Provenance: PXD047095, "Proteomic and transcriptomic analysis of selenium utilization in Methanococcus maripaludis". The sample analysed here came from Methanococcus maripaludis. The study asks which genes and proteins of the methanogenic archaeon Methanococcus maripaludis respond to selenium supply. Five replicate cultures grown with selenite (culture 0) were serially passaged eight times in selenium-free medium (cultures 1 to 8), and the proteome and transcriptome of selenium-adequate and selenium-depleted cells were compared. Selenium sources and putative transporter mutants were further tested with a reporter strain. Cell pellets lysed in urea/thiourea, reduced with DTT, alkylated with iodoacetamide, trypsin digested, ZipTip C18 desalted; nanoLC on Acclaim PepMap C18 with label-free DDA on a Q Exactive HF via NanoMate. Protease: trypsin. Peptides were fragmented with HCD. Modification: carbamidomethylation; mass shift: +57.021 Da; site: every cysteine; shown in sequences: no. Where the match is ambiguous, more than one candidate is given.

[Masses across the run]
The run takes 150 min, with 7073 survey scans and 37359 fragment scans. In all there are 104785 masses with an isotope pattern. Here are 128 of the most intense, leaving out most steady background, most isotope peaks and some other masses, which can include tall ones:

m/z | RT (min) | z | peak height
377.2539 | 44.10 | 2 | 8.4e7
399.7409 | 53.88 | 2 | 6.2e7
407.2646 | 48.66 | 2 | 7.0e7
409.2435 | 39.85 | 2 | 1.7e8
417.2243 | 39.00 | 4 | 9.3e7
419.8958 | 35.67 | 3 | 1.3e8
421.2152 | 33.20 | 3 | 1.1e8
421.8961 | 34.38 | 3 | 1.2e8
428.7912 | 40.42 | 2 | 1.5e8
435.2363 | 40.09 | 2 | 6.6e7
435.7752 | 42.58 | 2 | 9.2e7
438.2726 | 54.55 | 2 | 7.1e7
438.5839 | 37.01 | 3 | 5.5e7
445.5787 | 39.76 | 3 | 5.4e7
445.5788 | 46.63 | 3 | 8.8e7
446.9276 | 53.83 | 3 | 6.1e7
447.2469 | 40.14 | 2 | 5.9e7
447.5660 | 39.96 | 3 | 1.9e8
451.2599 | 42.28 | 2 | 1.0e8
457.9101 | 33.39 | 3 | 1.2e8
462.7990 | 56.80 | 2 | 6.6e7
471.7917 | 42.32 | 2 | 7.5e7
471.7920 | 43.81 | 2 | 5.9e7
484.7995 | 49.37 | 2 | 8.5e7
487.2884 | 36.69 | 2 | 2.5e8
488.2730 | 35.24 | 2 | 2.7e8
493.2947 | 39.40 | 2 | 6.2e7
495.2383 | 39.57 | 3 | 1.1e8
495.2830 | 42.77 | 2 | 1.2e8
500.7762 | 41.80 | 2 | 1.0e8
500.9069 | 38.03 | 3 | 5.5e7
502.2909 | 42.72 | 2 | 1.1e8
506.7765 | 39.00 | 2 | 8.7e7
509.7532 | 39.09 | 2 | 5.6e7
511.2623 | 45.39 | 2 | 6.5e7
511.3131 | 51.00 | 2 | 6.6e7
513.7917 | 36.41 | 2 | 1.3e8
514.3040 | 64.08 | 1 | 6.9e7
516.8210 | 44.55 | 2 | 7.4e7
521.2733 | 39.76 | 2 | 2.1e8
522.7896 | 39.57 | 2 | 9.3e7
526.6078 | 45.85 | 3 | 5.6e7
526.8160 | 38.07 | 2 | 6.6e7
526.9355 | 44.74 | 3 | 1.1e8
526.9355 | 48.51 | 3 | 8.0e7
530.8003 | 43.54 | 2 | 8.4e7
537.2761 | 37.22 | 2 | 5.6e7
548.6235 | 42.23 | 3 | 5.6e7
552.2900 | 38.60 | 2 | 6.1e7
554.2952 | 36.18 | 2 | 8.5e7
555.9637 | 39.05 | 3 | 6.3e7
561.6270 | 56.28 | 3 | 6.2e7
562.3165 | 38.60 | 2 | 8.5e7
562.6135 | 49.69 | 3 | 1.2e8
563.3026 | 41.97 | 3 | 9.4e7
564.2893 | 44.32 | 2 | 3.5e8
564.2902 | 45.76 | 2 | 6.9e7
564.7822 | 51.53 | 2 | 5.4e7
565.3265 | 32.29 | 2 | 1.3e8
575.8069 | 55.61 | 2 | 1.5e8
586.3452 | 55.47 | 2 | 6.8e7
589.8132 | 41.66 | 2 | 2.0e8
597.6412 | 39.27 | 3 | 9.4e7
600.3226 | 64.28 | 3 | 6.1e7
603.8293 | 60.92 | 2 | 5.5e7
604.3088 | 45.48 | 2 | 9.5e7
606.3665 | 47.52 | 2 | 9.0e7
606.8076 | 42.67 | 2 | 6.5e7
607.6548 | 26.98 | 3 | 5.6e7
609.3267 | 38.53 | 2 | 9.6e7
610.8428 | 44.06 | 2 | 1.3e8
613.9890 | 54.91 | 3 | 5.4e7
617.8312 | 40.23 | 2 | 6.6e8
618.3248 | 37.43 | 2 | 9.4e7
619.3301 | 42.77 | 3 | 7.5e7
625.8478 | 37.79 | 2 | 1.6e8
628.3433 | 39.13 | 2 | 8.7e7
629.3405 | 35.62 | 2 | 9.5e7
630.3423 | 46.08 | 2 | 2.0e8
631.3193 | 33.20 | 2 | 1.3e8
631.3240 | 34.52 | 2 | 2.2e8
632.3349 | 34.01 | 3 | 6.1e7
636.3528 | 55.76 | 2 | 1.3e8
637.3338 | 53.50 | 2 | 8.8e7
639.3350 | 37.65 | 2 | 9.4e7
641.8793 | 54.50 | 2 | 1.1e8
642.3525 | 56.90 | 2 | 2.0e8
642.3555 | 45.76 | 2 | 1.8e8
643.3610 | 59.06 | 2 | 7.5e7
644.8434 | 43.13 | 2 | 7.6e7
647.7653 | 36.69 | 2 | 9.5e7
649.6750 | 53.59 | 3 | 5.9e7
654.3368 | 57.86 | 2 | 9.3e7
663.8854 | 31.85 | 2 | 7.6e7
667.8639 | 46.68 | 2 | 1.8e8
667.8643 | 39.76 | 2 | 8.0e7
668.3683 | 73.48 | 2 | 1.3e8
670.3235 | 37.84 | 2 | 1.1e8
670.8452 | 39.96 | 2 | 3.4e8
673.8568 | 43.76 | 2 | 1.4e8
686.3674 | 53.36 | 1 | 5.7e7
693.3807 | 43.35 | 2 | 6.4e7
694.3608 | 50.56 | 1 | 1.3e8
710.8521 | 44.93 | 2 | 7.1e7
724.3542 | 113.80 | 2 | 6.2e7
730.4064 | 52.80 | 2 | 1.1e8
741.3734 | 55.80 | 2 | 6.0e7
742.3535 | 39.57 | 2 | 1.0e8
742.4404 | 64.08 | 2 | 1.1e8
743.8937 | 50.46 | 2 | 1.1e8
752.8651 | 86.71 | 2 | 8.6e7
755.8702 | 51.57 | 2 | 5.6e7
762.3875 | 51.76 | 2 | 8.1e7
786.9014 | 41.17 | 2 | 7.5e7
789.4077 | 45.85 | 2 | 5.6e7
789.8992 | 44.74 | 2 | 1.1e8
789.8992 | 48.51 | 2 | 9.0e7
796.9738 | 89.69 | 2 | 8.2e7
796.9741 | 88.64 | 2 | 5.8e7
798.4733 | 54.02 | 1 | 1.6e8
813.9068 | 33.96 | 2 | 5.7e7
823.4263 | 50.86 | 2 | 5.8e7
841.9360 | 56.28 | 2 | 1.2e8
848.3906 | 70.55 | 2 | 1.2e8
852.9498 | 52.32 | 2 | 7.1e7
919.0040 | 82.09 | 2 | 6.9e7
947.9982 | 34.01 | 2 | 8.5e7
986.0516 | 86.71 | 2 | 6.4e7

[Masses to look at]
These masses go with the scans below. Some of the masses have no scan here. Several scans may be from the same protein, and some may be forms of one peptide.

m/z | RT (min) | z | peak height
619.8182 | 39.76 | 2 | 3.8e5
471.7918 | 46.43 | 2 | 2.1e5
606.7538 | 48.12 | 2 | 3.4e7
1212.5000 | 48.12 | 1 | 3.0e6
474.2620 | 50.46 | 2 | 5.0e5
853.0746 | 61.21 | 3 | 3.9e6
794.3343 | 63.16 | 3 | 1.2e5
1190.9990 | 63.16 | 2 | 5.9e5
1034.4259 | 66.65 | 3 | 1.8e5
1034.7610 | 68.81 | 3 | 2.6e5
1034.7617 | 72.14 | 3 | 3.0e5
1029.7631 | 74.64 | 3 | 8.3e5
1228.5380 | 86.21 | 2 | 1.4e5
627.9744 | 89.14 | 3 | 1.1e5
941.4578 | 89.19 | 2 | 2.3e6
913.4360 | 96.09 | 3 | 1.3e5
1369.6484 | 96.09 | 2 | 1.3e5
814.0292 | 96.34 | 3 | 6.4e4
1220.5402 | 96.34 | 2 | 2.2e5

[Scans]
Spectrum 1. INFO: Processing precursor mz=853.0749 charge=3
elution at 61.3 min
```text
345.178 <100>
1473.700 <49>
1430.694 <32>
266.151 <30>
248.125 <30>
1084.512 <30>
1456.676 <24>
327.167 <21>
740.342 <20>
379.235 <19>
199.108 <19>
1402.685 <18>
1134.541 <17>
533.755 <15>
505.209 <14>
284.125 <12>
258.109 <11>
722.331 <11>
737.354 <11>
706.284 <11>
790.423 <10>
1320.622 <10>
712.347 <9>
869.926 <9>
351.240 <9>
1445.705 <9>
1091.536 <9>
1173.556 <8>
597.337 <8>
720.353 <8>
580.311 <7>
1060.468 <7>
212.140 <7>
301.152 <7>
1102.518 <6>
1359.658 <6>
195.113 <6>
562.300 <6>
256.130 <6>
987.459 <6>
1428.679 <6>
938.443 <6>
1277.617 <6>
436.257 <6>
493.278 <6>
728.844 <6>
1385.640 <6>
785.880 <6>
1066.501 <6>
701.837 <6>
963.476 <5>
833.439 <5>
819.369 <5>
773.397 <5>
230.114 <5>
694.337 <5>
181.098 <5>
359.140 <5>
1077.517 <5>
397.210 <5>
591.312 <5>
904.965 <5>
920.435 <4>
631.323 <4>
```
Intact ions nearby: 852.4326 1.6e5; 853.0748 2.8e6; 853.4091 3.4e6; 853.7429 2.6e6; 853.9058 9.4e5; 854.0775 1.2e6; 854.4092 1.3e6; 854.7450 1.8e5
Peptide call: (carb)-KELGYRPGVDDEAPPALGGSCPTQ [0.30]; alternatively K(carb)ELGYRPGVDDEAPPALGGSCPTQ [0.10]
Same sequence; the site is what is uncertain.
Peak labels under the best match: y2 248.13, y3 345.18, y4 505.21, y7 706.28, y8 819.37, y10 987.46, y11 1084.51, b2 301.15, b6 790.42, b12++ 701.84, b13 1473.70, b13++ 737.35, b14++ 785.88, b16++ 869.93, y2-H2O 230.11, y3-H2O 327.17, y11-H2O 1066.50, b2-NH3 284.13, b3-NH3 397.21, b3-NH3++ 199.11, b6-NH3 773.40, b12-NH3 1385.64, b13-NH3 1456.68, b13-NH3++ 728.84, a13 1445.71, PP internal 195.11, APP internal 266.15, CPT internal 359.14, PPAL internal 379.24, PPALG internal 436.26, PPALGG internal 493.28

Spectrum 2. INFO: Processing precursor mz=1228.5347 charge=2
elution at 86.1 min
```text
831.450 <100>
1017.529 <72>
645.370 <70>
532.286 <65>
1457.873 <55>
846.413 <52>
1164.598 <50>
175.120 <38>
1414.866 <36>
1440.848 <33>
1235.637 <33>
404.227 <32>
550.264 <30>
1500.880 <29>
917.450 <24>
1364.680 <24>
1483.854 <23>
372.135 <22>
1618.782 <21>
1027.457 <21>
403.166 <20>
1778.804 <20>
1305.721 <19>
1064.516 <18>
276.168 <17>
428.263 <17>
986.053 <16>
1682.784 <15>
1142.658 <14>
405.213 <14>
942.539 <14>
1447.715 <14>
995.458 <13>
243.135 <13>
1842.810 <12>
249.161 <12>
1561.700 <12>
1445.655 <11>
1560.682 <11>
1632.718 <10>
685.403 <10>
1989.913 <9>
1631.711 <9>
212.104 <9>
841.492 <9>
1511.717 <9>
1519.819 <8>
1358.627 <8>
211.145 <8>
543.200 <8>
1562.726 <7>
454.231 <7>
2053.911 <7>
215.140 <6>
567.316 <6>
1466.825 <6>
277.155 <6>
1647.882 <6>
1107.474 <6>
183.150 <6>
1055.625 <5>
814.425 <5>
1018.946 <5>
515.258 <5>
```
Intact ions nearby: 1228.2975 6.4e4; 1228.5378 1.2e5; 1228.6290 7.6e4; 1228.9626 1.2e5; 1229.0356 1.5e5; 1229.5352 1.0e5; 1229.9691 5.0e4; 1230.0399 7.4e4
Peptide call: IECPNCGNM(ox)EAFWWLQQTR [0.99]
Peak labels: y1 175.12, y2 276.17, y3 404.23, y4 532.29, y5 645.37, y6 831.45, y7 1017.53, y8 1164.60, y9 1235.64, y10 1364.68, y11 1511.72, y13 1682.78, y14 1842.81, y16 2053.91, y16++ 1027.46, y17++ 1107.47, b2 243.14, b3 403.17, y4-NH3 515.26, y6-NH3 814.43, y11-CH4SO 1447.72, y13-CH4SO 1618.78, y14-CH4SO 1778.80, y16-CH4SO 1989.91, y16-CH4SO++ 995.46, y16-NH3++ 1018.95, a2 215.14, PN internal 212.10, CPN internal 372.14, PNCGN internal 543.20

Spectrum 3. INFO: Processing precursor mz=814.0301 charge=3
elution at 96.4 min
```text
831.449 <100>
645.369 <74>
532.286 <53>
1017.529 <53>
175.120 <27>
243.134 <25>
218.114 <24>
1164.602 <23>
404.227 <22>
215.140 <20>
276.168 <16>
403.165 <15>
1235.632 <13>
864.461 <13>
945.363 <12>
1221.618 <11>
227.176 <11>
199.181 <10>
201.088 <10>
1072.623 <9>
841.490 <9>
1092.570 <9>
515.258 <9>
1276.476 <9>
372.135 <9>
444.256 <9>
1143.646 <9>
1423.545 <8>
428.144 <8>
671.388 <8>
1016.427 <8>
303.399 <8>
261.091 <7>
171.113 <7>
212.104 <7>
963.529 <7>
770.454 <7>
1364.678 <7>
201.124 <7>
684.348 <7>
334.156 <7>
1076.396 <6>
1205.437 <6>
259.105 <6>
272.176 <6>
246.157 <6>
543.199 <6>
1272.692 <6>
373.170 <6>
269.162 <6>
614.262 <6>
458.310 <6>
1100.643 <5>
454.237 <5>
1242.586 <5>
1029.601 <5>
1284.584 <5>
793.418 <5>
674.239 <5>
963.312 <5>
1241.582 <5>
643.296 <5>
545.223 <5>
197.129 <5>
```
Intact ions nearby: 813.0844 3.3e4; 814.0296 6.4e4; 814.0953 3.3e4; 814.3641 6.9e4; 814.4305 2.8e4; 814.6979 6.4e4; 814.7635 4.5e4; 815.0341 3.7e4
Compared with scan 2, the neutral mass is about 15.99 Da lighter. Shared peaks include scan 2's y3, y4, y5, y6, y7, y8, y9 and y10.
Peptide call: IECPNCGNMEAFWWLQQTR [0.99]
Peak labels: y1 175.12, y2 276.17, y3 404.23, y4 532.29, y5 645.37, y6 831.45, y7 1017.53, y8 1164.60, y9 1235.63, y10 1364.68, b2 243.13, b3 403.17, b5 614.26, b8 945.36, b9 1076.40, b10 1205.44, b11 1276.48, b12 1423.55, y4-NH3 515.26, a2 215.14, EA internal 201.09, PN internal 212.10, ME internal 261.09, FW internal 334.16, CPN internal 372.14, WW internal 373.17, PNCGN internal 543.20, PNCGNM internal 674.24

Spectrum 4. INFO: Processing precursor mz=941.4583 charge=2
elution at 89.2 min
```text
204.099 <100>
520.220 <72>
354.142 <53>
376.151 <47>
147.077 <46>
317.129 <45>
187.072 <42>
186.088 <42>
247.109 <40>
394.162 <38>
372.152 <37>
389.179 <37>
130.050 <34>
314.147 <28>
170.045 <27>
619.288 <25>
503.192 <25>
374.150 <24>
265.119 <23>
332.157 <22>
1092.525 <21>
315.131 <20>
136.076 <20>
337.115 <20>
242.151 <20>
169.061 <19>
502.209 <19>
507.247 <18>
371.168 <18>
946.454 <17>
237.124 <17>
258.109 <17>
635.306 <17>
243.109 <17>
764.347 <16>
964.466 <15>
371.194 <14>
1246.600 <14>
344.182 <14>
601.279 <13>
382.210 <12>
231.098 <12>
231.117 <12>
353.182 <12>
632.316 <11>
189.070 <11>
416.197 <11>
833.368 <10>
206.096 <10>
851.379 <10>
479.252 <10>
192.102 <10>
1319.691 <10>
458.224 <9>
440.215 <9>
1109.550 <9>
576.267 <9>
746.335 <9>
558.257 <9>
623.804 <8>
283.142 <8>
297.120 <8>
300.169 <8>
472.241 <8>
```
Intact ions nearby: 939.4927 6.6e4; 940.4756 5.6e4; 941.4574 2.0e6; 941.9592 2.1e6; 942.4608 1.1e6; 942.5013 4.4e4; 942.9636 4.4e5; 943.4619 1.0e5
Peptide call: YTELQESLQK(carb)VMGQGQ [0.90]
Peak labels: y1 147.08, y2 204.10, y3 332.16, y4 389.18, y5 520.22, y6 619.29, b2 265.12, b3 394.16, b4 507.25, b5 635.31, b6 764.35, b7 851.38, b8 964.47, b9 1092.53, b10++ 632.32, y1-NH3 130.05, y2-H2O 186.09, y2-NH3 187.07, y3-H2O 314.15, y3-NH3 315.13, y4-H2O 371.17, y4-NH3 372.15, y5-NH3 503.19, b2-H2O 247.11, b3-H2O 376.15, b6-H2O 746.34, b7-H2O 833.37, b8-H2O 946.45, b10-NH3 1246.60, b10-NH3++ 623.80, a2 237.12, a4 479.25, MG internal 189.07, TE internal 231.10, VM internal 231.12, LQ internal 242.15, GQG internal 243.11, QE internal 258.11, QK(carb) internal 300.17, MGQ internal 317.13, TEL internal 344.18, ELQ-H2O internal 353.18, ELQ internal 371.19, MGQG internal 374.15, VMGQ internal 416.20, LQES internal 458.22, TELQ internal 472.24, imm Y 136.08

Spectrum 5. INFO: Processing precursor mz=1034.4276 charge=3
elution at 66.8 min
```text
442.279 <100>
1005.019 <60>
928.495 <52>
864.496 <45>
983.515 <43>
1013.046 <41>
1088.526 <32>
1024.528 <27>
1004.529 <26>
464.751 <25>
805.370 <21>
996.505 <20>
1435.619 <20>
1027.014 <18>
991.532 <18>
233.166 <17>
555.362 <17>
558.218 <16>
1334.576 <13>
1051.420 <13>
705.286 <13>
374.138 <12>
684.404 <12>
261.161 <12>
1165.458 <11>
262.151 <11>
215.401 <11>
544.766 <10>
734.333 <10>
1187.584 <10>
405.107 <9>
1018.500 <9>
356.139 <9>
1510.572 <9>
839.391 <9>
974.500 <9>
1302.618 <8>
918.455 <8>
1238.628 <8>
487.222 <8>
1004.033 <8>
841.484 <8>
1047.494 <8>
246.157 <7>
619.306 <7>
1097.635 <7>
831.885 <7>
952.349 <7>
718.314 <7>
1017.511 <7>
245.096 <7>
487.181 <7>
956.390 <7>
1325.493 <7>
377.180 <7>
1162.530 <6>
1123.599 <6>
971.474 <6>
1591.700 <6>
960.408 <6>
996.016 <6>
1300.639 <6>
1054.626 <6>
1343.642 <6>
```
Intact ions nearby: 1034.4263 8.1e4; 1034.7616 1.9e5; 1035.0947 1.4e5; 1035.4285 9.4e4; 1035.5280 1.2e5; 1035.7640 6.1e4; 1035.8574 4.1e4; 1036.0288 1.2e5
Peptide call: MSHMAFSCVNCGQCEDVCPM(ox)EIPVAR [0.99]
Peak labels: y2 246.16, y4 442.28, y5 555.36, y6 684.40, y8 928.50, y8++ 464.75, y9 1088.53, y9++ 544.77, y10 1187.58, y11 1302.62, y13 1591.70, b3 356.14, b4 487.18, b5 558.22, b6 705.29, b8 952.35, b9 1051.42, b10 1165.46, b11 1325.49, b13 1510.57, y8-CH4SO 864.50, y9-CH4SO 1024.53, y10-CH4SO 1123.60, y11-CH4SO 1238.63, PM(ox)E internal 374.14, CED internal 405.11, PM(ox)EI internal 487.22

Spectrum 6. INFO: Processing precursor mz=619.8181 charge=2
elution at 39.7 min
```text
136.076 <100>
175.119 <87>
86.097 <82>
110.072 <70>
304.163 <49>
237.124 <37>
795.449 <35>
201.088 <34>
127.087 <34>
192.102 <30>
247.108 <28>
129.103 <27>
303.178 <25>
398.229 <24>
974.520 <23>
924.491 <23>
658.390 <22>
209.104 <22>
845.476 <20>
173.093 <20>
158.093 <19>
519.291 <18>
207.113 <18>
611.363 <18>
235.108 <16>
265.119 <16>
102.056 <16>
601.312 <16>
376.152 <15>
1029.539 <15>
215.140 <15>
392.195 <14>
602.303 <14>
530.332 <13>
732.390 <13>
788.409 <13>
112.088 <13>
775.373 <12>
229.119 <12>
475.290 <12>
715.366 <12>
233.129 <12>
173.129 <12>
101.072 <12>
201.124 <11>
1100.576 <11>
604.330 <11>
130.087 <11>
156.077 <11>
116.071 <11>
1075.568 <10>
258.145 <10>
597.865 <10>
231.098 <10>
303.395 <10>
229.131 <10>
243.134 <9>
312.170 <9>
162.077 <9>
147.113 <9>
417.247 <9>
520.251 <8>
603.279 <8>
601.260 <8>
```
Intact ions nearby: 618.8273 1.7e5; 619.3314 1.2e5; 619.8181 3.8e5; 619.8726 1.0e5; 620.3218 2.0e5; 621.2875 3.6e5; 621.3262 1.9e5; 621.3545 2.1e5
Peptide call: YTELQESLQK [0.99]
Peak labels: y1 147.11, y4 475.29, y5 604.33, y6 732.39, y7 845.48, y8 974.52, y9 1075.57, b2 265.12, y1-H2O 129.10, y1-NH3 130.09, y2-NH3 258.15, y6-NH3 715.37, b2-H2O 247.11, b3-H2O 376.15, a2 237.12, imm L/I 86.10, imm Q 101.07, imm E 102.06, imm Y 136.08
Apparently also in the isolation window: AEIEHQLLER/2 at m/z 619.33, with y1 175.12, b2 201.09, y2 304.16, y3 417.25, y4 530.33, y5 658.39, y6 795.45, y7 924.49

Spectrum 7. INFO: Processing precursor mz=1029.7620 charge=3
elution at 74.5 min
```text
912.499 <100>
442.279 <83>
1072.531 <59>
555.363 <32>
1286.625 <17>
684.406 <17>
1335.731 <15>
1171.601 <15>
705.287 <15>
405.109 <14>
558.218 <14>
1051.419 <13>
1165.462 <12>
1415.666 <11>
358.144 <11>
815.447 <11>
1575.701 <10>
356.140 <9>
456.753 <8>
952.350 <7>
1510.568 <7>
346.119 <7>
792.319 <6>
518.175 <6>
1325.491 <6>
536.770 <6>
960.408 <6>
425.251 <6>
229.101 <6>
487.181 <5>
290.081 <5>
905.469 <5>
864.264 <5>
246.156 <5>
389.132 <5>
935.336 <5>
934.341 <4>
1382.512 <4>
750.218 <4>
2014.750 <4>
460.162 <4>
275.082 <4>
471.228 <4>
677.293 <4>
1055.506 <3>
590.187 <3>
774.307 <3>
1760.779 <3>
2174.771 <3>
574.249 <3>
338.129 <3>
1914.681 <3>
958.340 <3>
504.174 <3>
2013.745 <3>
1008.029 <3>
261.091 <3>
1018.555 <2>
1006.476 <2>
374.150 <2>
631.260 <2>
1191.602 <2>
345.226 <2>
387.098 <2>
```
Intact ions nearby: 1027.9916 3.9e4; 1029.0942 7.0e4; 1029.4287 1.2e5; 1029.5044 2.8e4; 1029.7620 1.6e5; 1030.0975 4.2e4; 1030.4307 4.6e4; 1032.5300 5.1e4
Peptide call: MSHMAFSCVNCGQCEDVCPMEIPVAR via the M+2 peak [0.99]
Peak labels: y2 246.16, y3 345.23, y4 442.28, y5 555.36, y6 684.41, y7 815.45, y8 912.50, y8++ 456.75, y9 1072.53, y9++ 536.77, y10 1171.60, y11 1286.63, y12 1415.67, y13 1575.70, y15 1760.78, b3 356.14, b4 487.18, b5 558.22, b6 705.29, b7 792.32, b8 952.35, b9 1051.42, b10 1165.46, b11 1325.49, b12 1382.51, b13 1510.57, b16 1914.68, b17 2013.75, y4-NH3 425.25, y9-NH3 1055.51, b3-H2O 338.13, b7-H2O 774.31, b8-H2O 934.34, a6 677.29, PM internal 229.10, ME internal 261.09, NC internal 275.08, CE internal 290.08, CGQ internal 346.12, PME internal 358.14, CVN internal 374.15, CED-H2O internal 387.10, CPM internal 389.13, CED internal 405.11, NCGQ internal 460.16, PMEI internal 471.23, CEDV internal 504.17, CPME internal 518.18, b8-H2O 13C 935.34, b17 13C 2014.75

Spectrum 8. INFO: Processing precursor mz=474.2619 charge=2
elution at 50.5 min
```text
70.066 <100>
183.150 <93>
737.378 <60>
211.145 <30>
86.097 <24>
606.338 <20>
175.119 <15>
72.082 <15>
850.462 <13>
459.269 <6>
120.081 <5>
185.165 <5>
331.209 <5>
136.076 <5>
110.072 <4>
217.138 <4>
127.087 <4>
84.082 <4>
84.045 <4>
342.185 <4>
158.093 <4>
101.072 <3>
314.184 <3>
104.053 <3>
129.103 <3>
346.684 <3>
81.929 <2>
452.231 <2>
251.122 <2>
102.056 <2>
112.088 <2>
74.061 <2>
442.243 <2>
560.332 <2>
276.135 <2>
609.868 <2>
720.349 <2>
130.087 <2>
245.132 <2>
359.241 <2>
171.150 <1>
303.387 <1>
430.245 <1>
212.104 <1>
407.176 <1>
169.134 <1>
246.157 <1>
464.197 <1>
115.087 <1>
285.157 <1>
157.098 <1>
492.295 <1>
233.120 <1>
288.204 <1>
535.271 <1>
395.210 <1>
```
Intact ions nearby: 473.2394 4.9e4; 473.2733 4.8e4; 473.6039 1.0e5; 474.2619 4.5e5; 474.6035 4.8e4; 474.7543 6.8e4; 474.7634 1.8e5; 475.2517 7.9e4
Peptide call: PIMFQGVR [0.99]
Peak labels: y1 175.12, y3 331.21, y4 459.27, y5 606.34, y6 737.38, y7 850.46, b2 211.15, b3 342.19, y1-NH3 158.09, y4-NH3 442.24, y6-NH3 720.35, a2 183.15, GV-CO internal 129.10, GV internal 157.10, IM-CO internal 217.14, IM internal 245.13, FQ internal 276.14, QGV internal 285.16, MFQ internal 407.18, MFQG internal 464.20, imm P 70.07, imm V 72.08, imm Q-NH3 84.05, imm L/I 86.10, imm Q 101.07, imm M 104.05, imm R-NH3 112.09, imm F 120.08

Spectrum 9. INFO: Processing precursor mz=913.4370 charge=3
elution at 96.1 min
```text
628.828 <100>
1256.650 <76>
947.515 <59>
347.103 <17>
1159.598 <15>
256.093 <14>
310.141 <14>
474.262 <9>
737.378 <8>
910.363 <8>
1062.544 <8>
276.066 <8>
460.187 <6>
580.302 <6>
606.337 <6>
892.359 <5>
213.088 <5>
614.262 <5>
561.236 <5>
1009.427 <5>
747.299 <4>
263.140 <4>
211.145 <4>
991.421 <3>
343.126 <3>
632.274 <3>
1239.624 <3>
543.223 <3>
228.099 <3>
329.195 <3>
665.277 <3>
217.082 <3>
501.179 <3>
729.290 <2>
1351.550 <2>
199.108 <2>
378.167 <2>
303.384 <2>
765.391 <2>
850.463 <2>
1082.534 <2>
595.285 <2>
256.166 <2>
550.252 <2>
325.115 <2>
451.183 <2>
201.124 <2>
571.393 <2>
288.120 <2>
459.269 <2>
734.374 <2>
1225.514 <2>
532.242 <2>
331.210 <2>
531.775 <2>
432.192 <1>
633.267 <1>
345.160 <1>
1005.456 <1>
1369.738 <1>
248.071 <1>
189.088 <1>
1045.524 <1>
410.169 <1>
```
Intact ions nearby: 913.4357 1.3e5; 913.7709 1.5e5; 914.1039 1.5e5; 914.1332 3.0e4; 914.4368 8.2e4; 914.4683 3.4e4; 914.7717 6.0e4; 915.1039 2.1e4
Relative to scan 8, the neutral mass is about 1790.78 Da heavier. Recurring here: scan 8's y3, y4, y5, y6 and y7.
Peptide call: DCALTADYVDTGSIPPDPIMFQGVR [0.99]
Peak labels: y3 331.21, y4 459.27, y5 606.34, y6 737.38, y7 850.46, y8 947.52, y8++ 474.26, y9 1062.54, y9++ 531.78, y10 1159.60, y10++ 580.30, y11 1256.65, y11++ 628.83, y12 1369.74, b2 276.07, b3 347.10, b4 460.19, b5 561.24, b6 632.27, b7 747.30, b8 910.36, b9 1009.43, b11 1225.51, y9-NH3 1045.52, y11-NH3 1239.62, b5-H2O 543.22, b6-H2O 614.26, b7-H2O 729.29, b8-H2O 892.36, b9-H2O 991.42, b13-H2O 1351.55, a2 248.07, a4 432.19, DT-CO internal 189.09, SI internal 201.12, IP internal 211.15, PD internal 213.09, DT internal 217.08, YV internal 263.14, TAD internal 288.12, PPD internal 310.14, CAL internal 345.16, DYV internal 378.17, TADY internal 451.18

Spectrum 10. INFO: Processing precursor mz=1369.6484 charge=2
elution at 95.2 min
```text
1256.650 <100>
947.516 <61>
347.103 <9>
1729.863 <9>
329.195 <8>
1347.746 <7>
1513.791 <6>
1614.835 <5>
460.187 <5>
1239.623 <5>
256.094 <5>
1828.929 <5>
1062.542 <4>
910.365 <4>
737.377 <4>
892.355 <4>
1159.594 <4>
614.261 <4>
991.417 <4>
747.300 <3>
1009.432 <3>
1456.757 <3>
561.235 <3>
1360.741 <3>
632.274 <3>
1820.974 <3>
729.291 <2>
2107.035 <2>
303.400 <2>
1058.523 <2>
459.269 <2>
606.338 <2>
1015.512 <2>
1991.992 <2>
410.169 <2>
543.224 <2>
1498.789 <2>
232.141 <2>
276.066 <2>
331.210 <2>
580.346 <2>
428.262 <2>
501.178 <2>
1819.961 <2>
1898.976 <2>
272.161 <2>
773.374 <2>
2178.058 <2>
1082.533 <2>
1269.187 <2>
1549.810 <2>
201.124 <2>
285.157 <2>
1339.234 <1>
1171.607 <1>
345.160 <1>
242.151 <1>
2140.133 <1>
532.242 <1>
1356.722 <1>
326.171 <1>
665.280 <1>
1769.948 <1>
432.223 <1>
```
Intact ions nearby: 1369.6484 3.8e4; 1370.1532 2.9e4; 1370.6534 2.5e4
Same neutral mass as scan 9, in a different charge state. The peaks in common include that scan's y3, y4, y5, y6, y8, y9, y10 and y11.
Peptide call: DCALTADYVDTGSIPPDPIMFQGVR [0.99]
Peak labels: y3 331.21, y4 459.27, y5 606.34, y6 737.38, y8 947.52, y9 1062.54, y10 1159.59, y11 1256.65, y13 1456.76, y14 1513.79, y15 1614.84, y16 1729.86, y17 1828.93, y18 1991.99, y19 2107.04, y20 2178.06, b2 276.07, b3 347.10, b4 460.19, b5 561.24, b6 632.27, b7 747.30, b8 910.37, b9 1009.43, y11-NH3 1239.62, b5-H2O 543.22, b6-H2O 614.26, b7-H2O 729.29, b8-H2O 892.36, b9-H2O 991.42, SI internal 201.12, QGV internal 285.16, DPI internal 326.17, CAL internal 345.16, FQGV internal 432.22

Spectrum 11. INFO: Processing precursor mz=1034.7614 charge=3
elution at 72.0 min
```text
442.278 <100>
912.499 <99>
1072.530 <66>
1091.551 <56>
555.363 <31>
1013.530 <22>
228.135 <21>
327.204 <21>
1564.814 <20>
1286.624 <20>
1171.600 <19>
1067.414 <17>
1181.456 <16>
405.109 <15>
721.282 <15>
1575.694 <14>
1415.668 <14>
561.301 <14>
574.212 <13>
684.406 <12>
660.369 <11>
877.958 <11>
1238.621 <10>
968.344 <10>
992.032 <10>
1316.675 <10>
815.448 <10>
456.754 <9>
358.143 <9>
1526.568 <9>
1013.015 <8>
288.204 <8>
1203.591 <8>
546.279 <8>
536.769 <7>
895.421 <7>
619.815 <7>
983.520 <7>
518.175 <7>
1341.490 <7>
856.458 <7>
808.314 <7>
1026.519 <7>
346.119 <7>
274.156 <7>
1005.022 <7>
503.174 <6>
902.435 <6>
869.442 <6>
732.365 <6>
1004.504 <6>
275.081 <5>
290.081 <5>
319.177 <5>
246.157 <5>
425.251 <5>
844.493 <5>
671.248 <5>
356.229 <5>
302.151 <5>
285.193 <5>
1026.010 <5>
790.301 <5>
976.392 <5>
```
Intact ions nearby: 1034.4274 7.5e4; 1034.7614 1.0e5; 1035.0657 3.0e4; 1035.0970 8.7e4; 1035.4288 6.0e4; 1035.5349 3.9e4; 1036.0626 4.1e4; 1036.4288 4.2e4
Peptide call: MSHM(ox)AFSCVNCGQCEDVCPMEIPVAR via the M+1 peak [0.75]; alternatively M(ox)SHMAFSCVNCGQCEDVCPMEIPVAR via the M+1 peak [0.20]
Same sequence; the site is what is uncertain.
Peak labels under the best match: y2 246.16, y4 442.28, y5 555.36, y6 684.41, y7 815.45, y8 912.50, y8++ 456.75, y9 1072.53, y9++ 536.77, y10 1171.60, y11 1286.62, y12 1415.67, y13 1575.69, b4 503.17, b5 574.21, b6 721.28, b7 808.31, b8 968.34, b9 1067.41, b10 1181.46, b11 1341.49, b11++ 671.25, b13 1526.57, y4-NH3 425.25, b7-H2O 790.30, NC internal 275.08, CE internal 290.08, CGQ internal 346.12, PME internal 358.14, CED internal 405.11, CPME internal 518.18

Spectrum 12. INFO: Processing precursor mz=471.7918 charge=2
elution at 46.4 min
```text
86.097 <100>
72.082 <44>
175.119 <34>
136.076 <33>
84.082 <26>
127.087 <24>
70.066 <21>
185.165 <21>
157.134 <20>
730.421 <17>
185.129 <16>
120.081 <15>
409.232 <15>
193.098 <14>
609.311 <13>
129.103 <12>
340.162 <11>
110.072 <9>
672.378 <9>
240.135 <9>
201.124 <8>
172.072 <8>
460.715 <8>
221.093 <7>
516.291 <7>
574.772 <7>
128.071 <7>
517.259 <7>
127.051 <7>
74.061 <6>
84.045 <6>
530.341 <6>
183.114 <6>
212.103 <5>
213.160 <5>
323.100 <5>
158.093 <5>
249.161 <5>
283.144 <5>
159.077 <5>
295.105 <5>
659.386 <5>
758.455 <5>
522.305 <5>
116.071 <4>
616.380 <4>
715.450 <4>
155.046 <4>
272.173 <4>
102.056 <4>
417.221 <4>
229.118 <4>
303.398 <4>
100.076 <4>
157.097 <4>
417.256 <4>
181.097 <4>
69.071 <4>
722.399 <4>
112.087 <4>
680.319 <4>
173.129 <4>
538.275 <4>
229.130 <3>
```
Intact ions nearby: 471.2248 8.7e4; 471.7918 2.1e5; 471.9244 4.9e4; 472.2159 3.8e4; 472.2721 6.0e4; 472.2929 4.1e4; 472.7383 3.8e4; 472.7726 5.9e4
Peptide call: AIVELAK(carb)R [0.75]
Peak labels: y1 175.12, y3 417.26, y4 530.34, y5 659.39, y6 758.46, b2 185.13, y1-NH3 158.09, a2 157.13, imm V 72.08, imm E-H2O 84.05, imm L/I 86.10, imm E 102.06, imm R-NH3 112.09

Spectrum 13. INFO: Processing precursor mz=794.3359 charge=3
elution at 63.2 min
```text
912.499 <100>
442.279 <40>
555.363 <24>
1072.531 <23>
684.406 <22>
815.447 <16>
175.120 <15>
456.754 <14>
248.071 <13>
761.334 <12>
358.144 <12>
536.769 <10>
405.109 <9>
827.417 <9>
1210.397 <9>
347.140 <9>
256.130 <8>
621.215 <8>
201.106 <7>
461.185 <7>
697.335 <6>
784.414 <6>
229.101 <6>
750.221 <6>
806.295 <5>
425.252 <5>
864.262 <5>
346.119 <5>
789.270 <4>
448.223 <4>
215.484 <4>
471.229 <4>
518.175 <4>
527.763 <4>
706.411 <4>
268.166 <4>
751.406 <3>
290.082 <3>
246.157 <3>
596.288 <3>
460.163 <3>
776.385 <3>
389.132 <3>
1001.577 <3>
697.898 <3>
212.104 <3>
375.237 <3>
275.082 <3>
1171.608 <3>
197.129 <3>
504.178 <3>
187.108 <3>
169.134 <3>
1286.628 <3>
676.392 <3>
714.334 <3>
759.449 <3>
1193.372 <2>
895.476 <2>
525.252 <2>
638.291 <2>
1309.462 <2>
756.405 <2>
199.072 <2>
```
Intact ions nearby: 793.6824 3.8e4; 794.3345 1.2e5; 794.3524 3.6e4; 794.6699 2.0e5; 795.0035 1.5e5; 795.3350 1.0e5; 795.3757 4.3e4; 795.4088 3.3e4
Against scan 5, the neutral mass is about 720.28 Da lighter. Recurring here: scan 5's y2, y4, y5 and y6.
Peptide call: SCVNCGQCEDVCPMEIPVAR [0.99]
Peak labels: y1 175.12, y2 246.16, y4 442.28, y5 555.36, y6 684.41, y7 815.45, y8 912.50, y8++ 456.75, y9 1072.53, y9++ 536.77, y10 1171.61, y11 1286.63, b2 248.07, b3 347.14, b4 461.19, b5 621.22, b7 806.30, b10 1210.40, b11 1309.46, y4-NH3 425.25, y8-NH3 895.48, y9-H2O++ 527.76, b7-NH3 789.27, b10-NH3 1193.37, PV-CO internal 169.13, PV internal 197.13, PM-CO internal 201.11, PM internal 229.10, PVA internal 268.17, NC internal 275.08, CE internal 290.08, CGQ internal 346.12, PME internal 358.14, CPM internal 389.13, CED internal 405.11, NCGQ internal 460.16, PMEI internal 471.23, CEDV internal 504.18, CPME internal 518.18

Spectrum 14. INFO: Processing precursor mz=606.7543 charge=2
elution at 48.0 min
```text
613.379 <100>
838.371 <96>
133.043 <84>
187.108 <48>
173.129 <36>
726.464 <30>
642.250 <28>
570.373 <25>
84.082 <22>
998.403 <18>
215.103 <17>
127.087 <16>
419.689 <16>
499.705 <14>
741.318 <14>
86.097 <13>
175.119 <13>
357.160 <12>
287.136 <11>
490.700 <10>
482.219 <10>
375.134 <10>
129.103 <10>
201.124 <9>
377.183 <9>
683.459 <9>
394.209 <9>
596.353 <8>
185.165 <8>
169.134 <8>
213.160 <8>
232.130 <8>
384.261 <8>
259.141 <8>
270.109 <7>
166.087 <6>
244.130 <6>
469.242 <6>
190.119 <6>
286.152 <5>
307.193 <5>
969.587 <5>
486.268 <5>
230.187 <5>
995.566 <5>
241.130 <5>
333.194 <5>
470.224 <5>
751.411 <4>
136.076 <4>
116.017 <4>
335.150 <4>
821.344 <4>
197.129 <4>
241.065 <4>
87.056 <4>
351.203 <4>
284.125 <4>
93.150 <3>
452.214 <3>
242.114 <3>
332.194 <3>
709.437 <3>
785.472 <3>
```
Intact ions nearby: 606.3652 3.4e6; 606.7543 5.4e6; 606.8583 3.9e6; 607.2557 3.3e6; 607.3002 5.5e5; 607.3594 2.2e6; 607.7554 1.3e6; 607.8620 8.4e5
Peptide call: DVCPVCFCR [0.99]
Peak labels: y1 175.12, y2 335.15, y3 482.22, y4 642.25, y5 741.32, y6 838.37, y6++ 419.69, y7 998.40, y7++ 499.71, b2 215.10, b3 375.13, y6-NH3 821.34, a2 187.11, VCP internal 357.16, imm C(cam) 133.04

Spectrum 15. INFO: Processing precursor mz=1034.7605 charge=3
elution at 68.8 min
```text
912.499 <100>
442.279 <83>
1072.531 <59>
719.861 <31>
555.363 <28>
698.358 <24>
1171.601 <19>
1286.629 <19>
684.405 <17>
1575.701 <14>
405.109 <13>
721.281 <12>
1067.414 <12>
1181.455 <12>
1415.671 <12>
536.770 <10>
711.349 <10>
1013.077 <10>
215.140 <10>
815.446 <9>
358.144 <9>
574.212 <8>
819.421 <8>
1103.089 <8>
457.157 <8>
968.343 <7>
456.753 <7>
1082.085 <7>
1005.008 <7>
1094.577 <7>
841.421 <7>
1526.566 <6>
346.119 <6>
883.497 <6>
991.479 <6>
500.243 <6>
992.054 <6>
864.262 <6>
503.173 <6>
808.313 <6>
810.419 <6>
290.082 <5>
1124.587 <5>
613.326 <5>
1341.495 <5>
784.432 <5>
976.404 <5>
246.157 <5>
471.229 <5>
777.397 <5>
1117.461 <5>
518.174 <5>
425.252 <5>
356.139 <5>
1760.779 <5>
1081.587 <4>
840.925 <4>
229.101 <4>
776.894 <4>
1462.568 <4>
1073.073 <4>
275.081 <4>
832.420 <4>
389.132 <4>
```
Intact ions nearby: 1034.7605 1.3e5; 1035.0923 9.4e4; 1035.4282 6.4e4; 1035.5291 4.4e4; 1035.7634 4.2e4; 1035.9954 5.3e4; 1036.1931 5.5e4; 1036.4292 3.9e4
Peptide call: MSHM(ox)AFSCVNCGQCEDVCPMEIPVAR via the M+1 peak [0.95]
Peak labels: y2 246.16, y4 442.28, y5 555.36, y6 684.41, y7 815.45, y8 912.50, y8++ 456.75, y9 1072.53, y9++ 536.77, y10 1171.60, y11 1286.63, y12 1415.67, y13 1575.70, y15 1760.78, b3 356.14, b4 503.17, b5 574.21, b6 721.28, b7 808.31, b8 968.34, b9 1067.41, b10 1181.46, b11 1341.50, b13 1526.57, y4-NH3 425.25, b10-CH4SO 1117.46, b13-CH4SO 1462.57, PM internal 229.10, NC internal 275.08, CE internal 290.08, CGQ internal 346.12, PME internal 358.14, CPM internal 389.13, CED internal 405.11, PMEI internal 471.23, CPME internal 518.17

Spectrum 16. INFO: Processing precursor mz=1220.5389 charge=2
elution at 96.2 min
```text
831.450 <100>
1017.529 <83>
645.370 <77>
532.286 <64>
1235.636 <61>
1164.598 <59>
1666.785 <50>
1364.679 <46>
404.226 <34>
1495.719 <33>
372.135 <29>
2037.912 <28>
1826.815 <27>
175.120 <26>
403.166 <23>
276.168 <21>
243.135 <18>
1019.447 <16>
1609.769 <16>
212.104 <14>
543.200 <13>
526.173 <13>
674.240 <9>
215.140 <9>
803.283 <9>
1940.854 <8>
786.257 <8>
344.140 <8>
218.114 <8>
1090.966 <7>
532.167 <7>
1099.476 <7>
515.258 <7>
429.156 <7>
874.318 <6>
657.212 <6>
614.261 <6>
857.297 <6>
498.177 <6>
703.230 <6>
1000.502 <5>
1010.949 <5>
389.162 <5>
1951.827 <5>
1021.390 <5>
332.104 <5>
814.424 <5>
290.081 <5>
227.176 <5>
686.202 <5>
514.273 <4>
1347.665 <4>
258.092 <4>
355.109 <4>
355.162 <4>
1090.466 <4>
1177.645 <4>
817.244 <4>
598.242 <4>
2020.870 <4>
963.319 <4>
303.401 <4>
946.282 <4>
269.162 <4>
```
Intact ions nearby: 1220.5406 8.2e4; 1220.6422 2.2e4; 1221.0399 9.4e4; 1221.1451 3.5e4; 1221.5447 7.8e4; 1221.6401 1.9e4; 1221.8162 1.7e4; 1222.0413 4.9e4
The same neutral mass as scan 3, in a different charge state and at about the same time. The peaks in common include scan 3's y3, y4, y5, y6, y7, y8, y9 and y10.
Peptide call: IECPNCGNMEAFWWLQQTR [0.99]
Peak labels: y1 175.12, y2 276.17, y3 404.23, y4 532.29, y5 645.37, y6 831.45, y7 1017.53, y8 1164.60, y9 1235.64, y10 1364.68, y11 1495.72, y12 1609.77, y13 1666.79, y14 1826.82, y15 1940.85, y16 2037.91, y17++ 1099.48, b2 243.14, b3 403.17, b5 614.26, y4-H2O 514.27, y4-NH3 515.26, y6-NH3 814.42, y7-NH3 1000.50, y16-NH3 2020.87, y16-NH3++ 1010.95, y17-H2O++ 1090.47, y17-NH3++ 1090.97, a2 215.14, PN internal 212.10, CP internal 258.09, EC internal 290.08, NCG internal 332.10, CPN internal 372.14, PNCG internal 429.16, CPNC internal 532.17, PNCGN internal 543.20, PNCGNM internal 674.24

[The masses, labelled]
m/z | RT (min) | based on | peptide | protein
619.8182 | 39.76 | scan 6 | YTELQESLQK | pfdB
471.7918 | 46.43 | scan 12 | AIVELAK(carb)R (uncertain) | fdhB1, if the peptide is right
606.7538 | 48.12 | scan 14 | DVCPVCFCR | fdhB1
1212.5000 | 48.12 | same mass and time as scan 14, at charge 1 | DVCPVCFCR | fdhB1
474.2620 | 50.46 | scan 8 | PIMFQGVR | fdhB1
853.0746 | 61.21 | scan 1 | (carb)-KELGYRPGVDDEAPPALGGSCPTQ (only a guess) | fdhB1, if the peptide is right
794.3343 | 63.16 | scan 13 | SCVNCGQCEDVCPMEIPVAR | fdhB1
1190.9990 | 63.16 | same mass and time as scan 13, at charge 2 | SCVNCGQCEDVCPMEIPVAR | fdhB1
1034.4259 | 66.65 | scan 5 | MSHMAFSCVNCGQCEDVCPM(ox)EIPVAR | fdhB1
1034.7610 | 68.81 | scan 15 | MSHM(ox)AFSCVNCGQCEDVCPMEIPVAR via the M+1 peak | fdhB1
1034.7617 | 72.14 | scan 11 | MSHM(ox)AFSCVNCGQCEDVCPMEIPVAR via the M+1 peak (site uncertain) | fdhB1
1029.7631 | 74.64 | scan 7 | MSHMAFSCVNCGQCEDVCPMEIPVAR via the M+2 peak | fdhB1
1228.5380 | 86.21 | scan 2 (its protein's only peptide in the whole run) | IECPNCGNM(ox)EAFWWLQQTR | Transcription factor S (A0A2L1CBP1) (rests on one peptide)
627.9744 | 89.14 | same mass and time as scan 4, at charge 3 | YTELQESLQK(carb)VMGQGQ | pfdB
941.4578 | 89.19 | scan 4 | YTELQESLQK(carb)VMGQGQ | pfdB
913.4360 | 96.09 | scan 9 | DCALTADYVDTGSIPPDPIMFQGVR | a variant or close relative of fdhB1
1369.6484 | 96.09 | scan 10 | DCALTADYVDTGSIPPDPIMFQGVR | a variant or close relative of fdhB1
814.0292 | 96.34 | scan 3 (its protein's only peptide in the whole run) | IECPNCGNMEAFWWLQQTR | Transcription factor S (A0A2L1CBP1) (rests on one peptide)
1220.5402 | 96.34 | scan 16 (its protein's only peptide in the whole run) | IECPNCGNMEAFWWLQQTR | Transcription factor S (A0A2L1CBP1) (rests on one peptide)

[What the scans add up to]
- Scans 4 and 6: 2 peptides of Prefoldin subunit beta (pfdB, Q6M0M5). These scans cover residues 98-113 of its 113 residues.
- Scans 5, 7, 8, 9, 10, 11, 13, 14 and 15: 5 peptides of F420-dependent formate dehydrogenase 1 subunit beta (fdhB1, Q6LXQ2) or of its close relatives. Scans 1 and 12 may belong here too.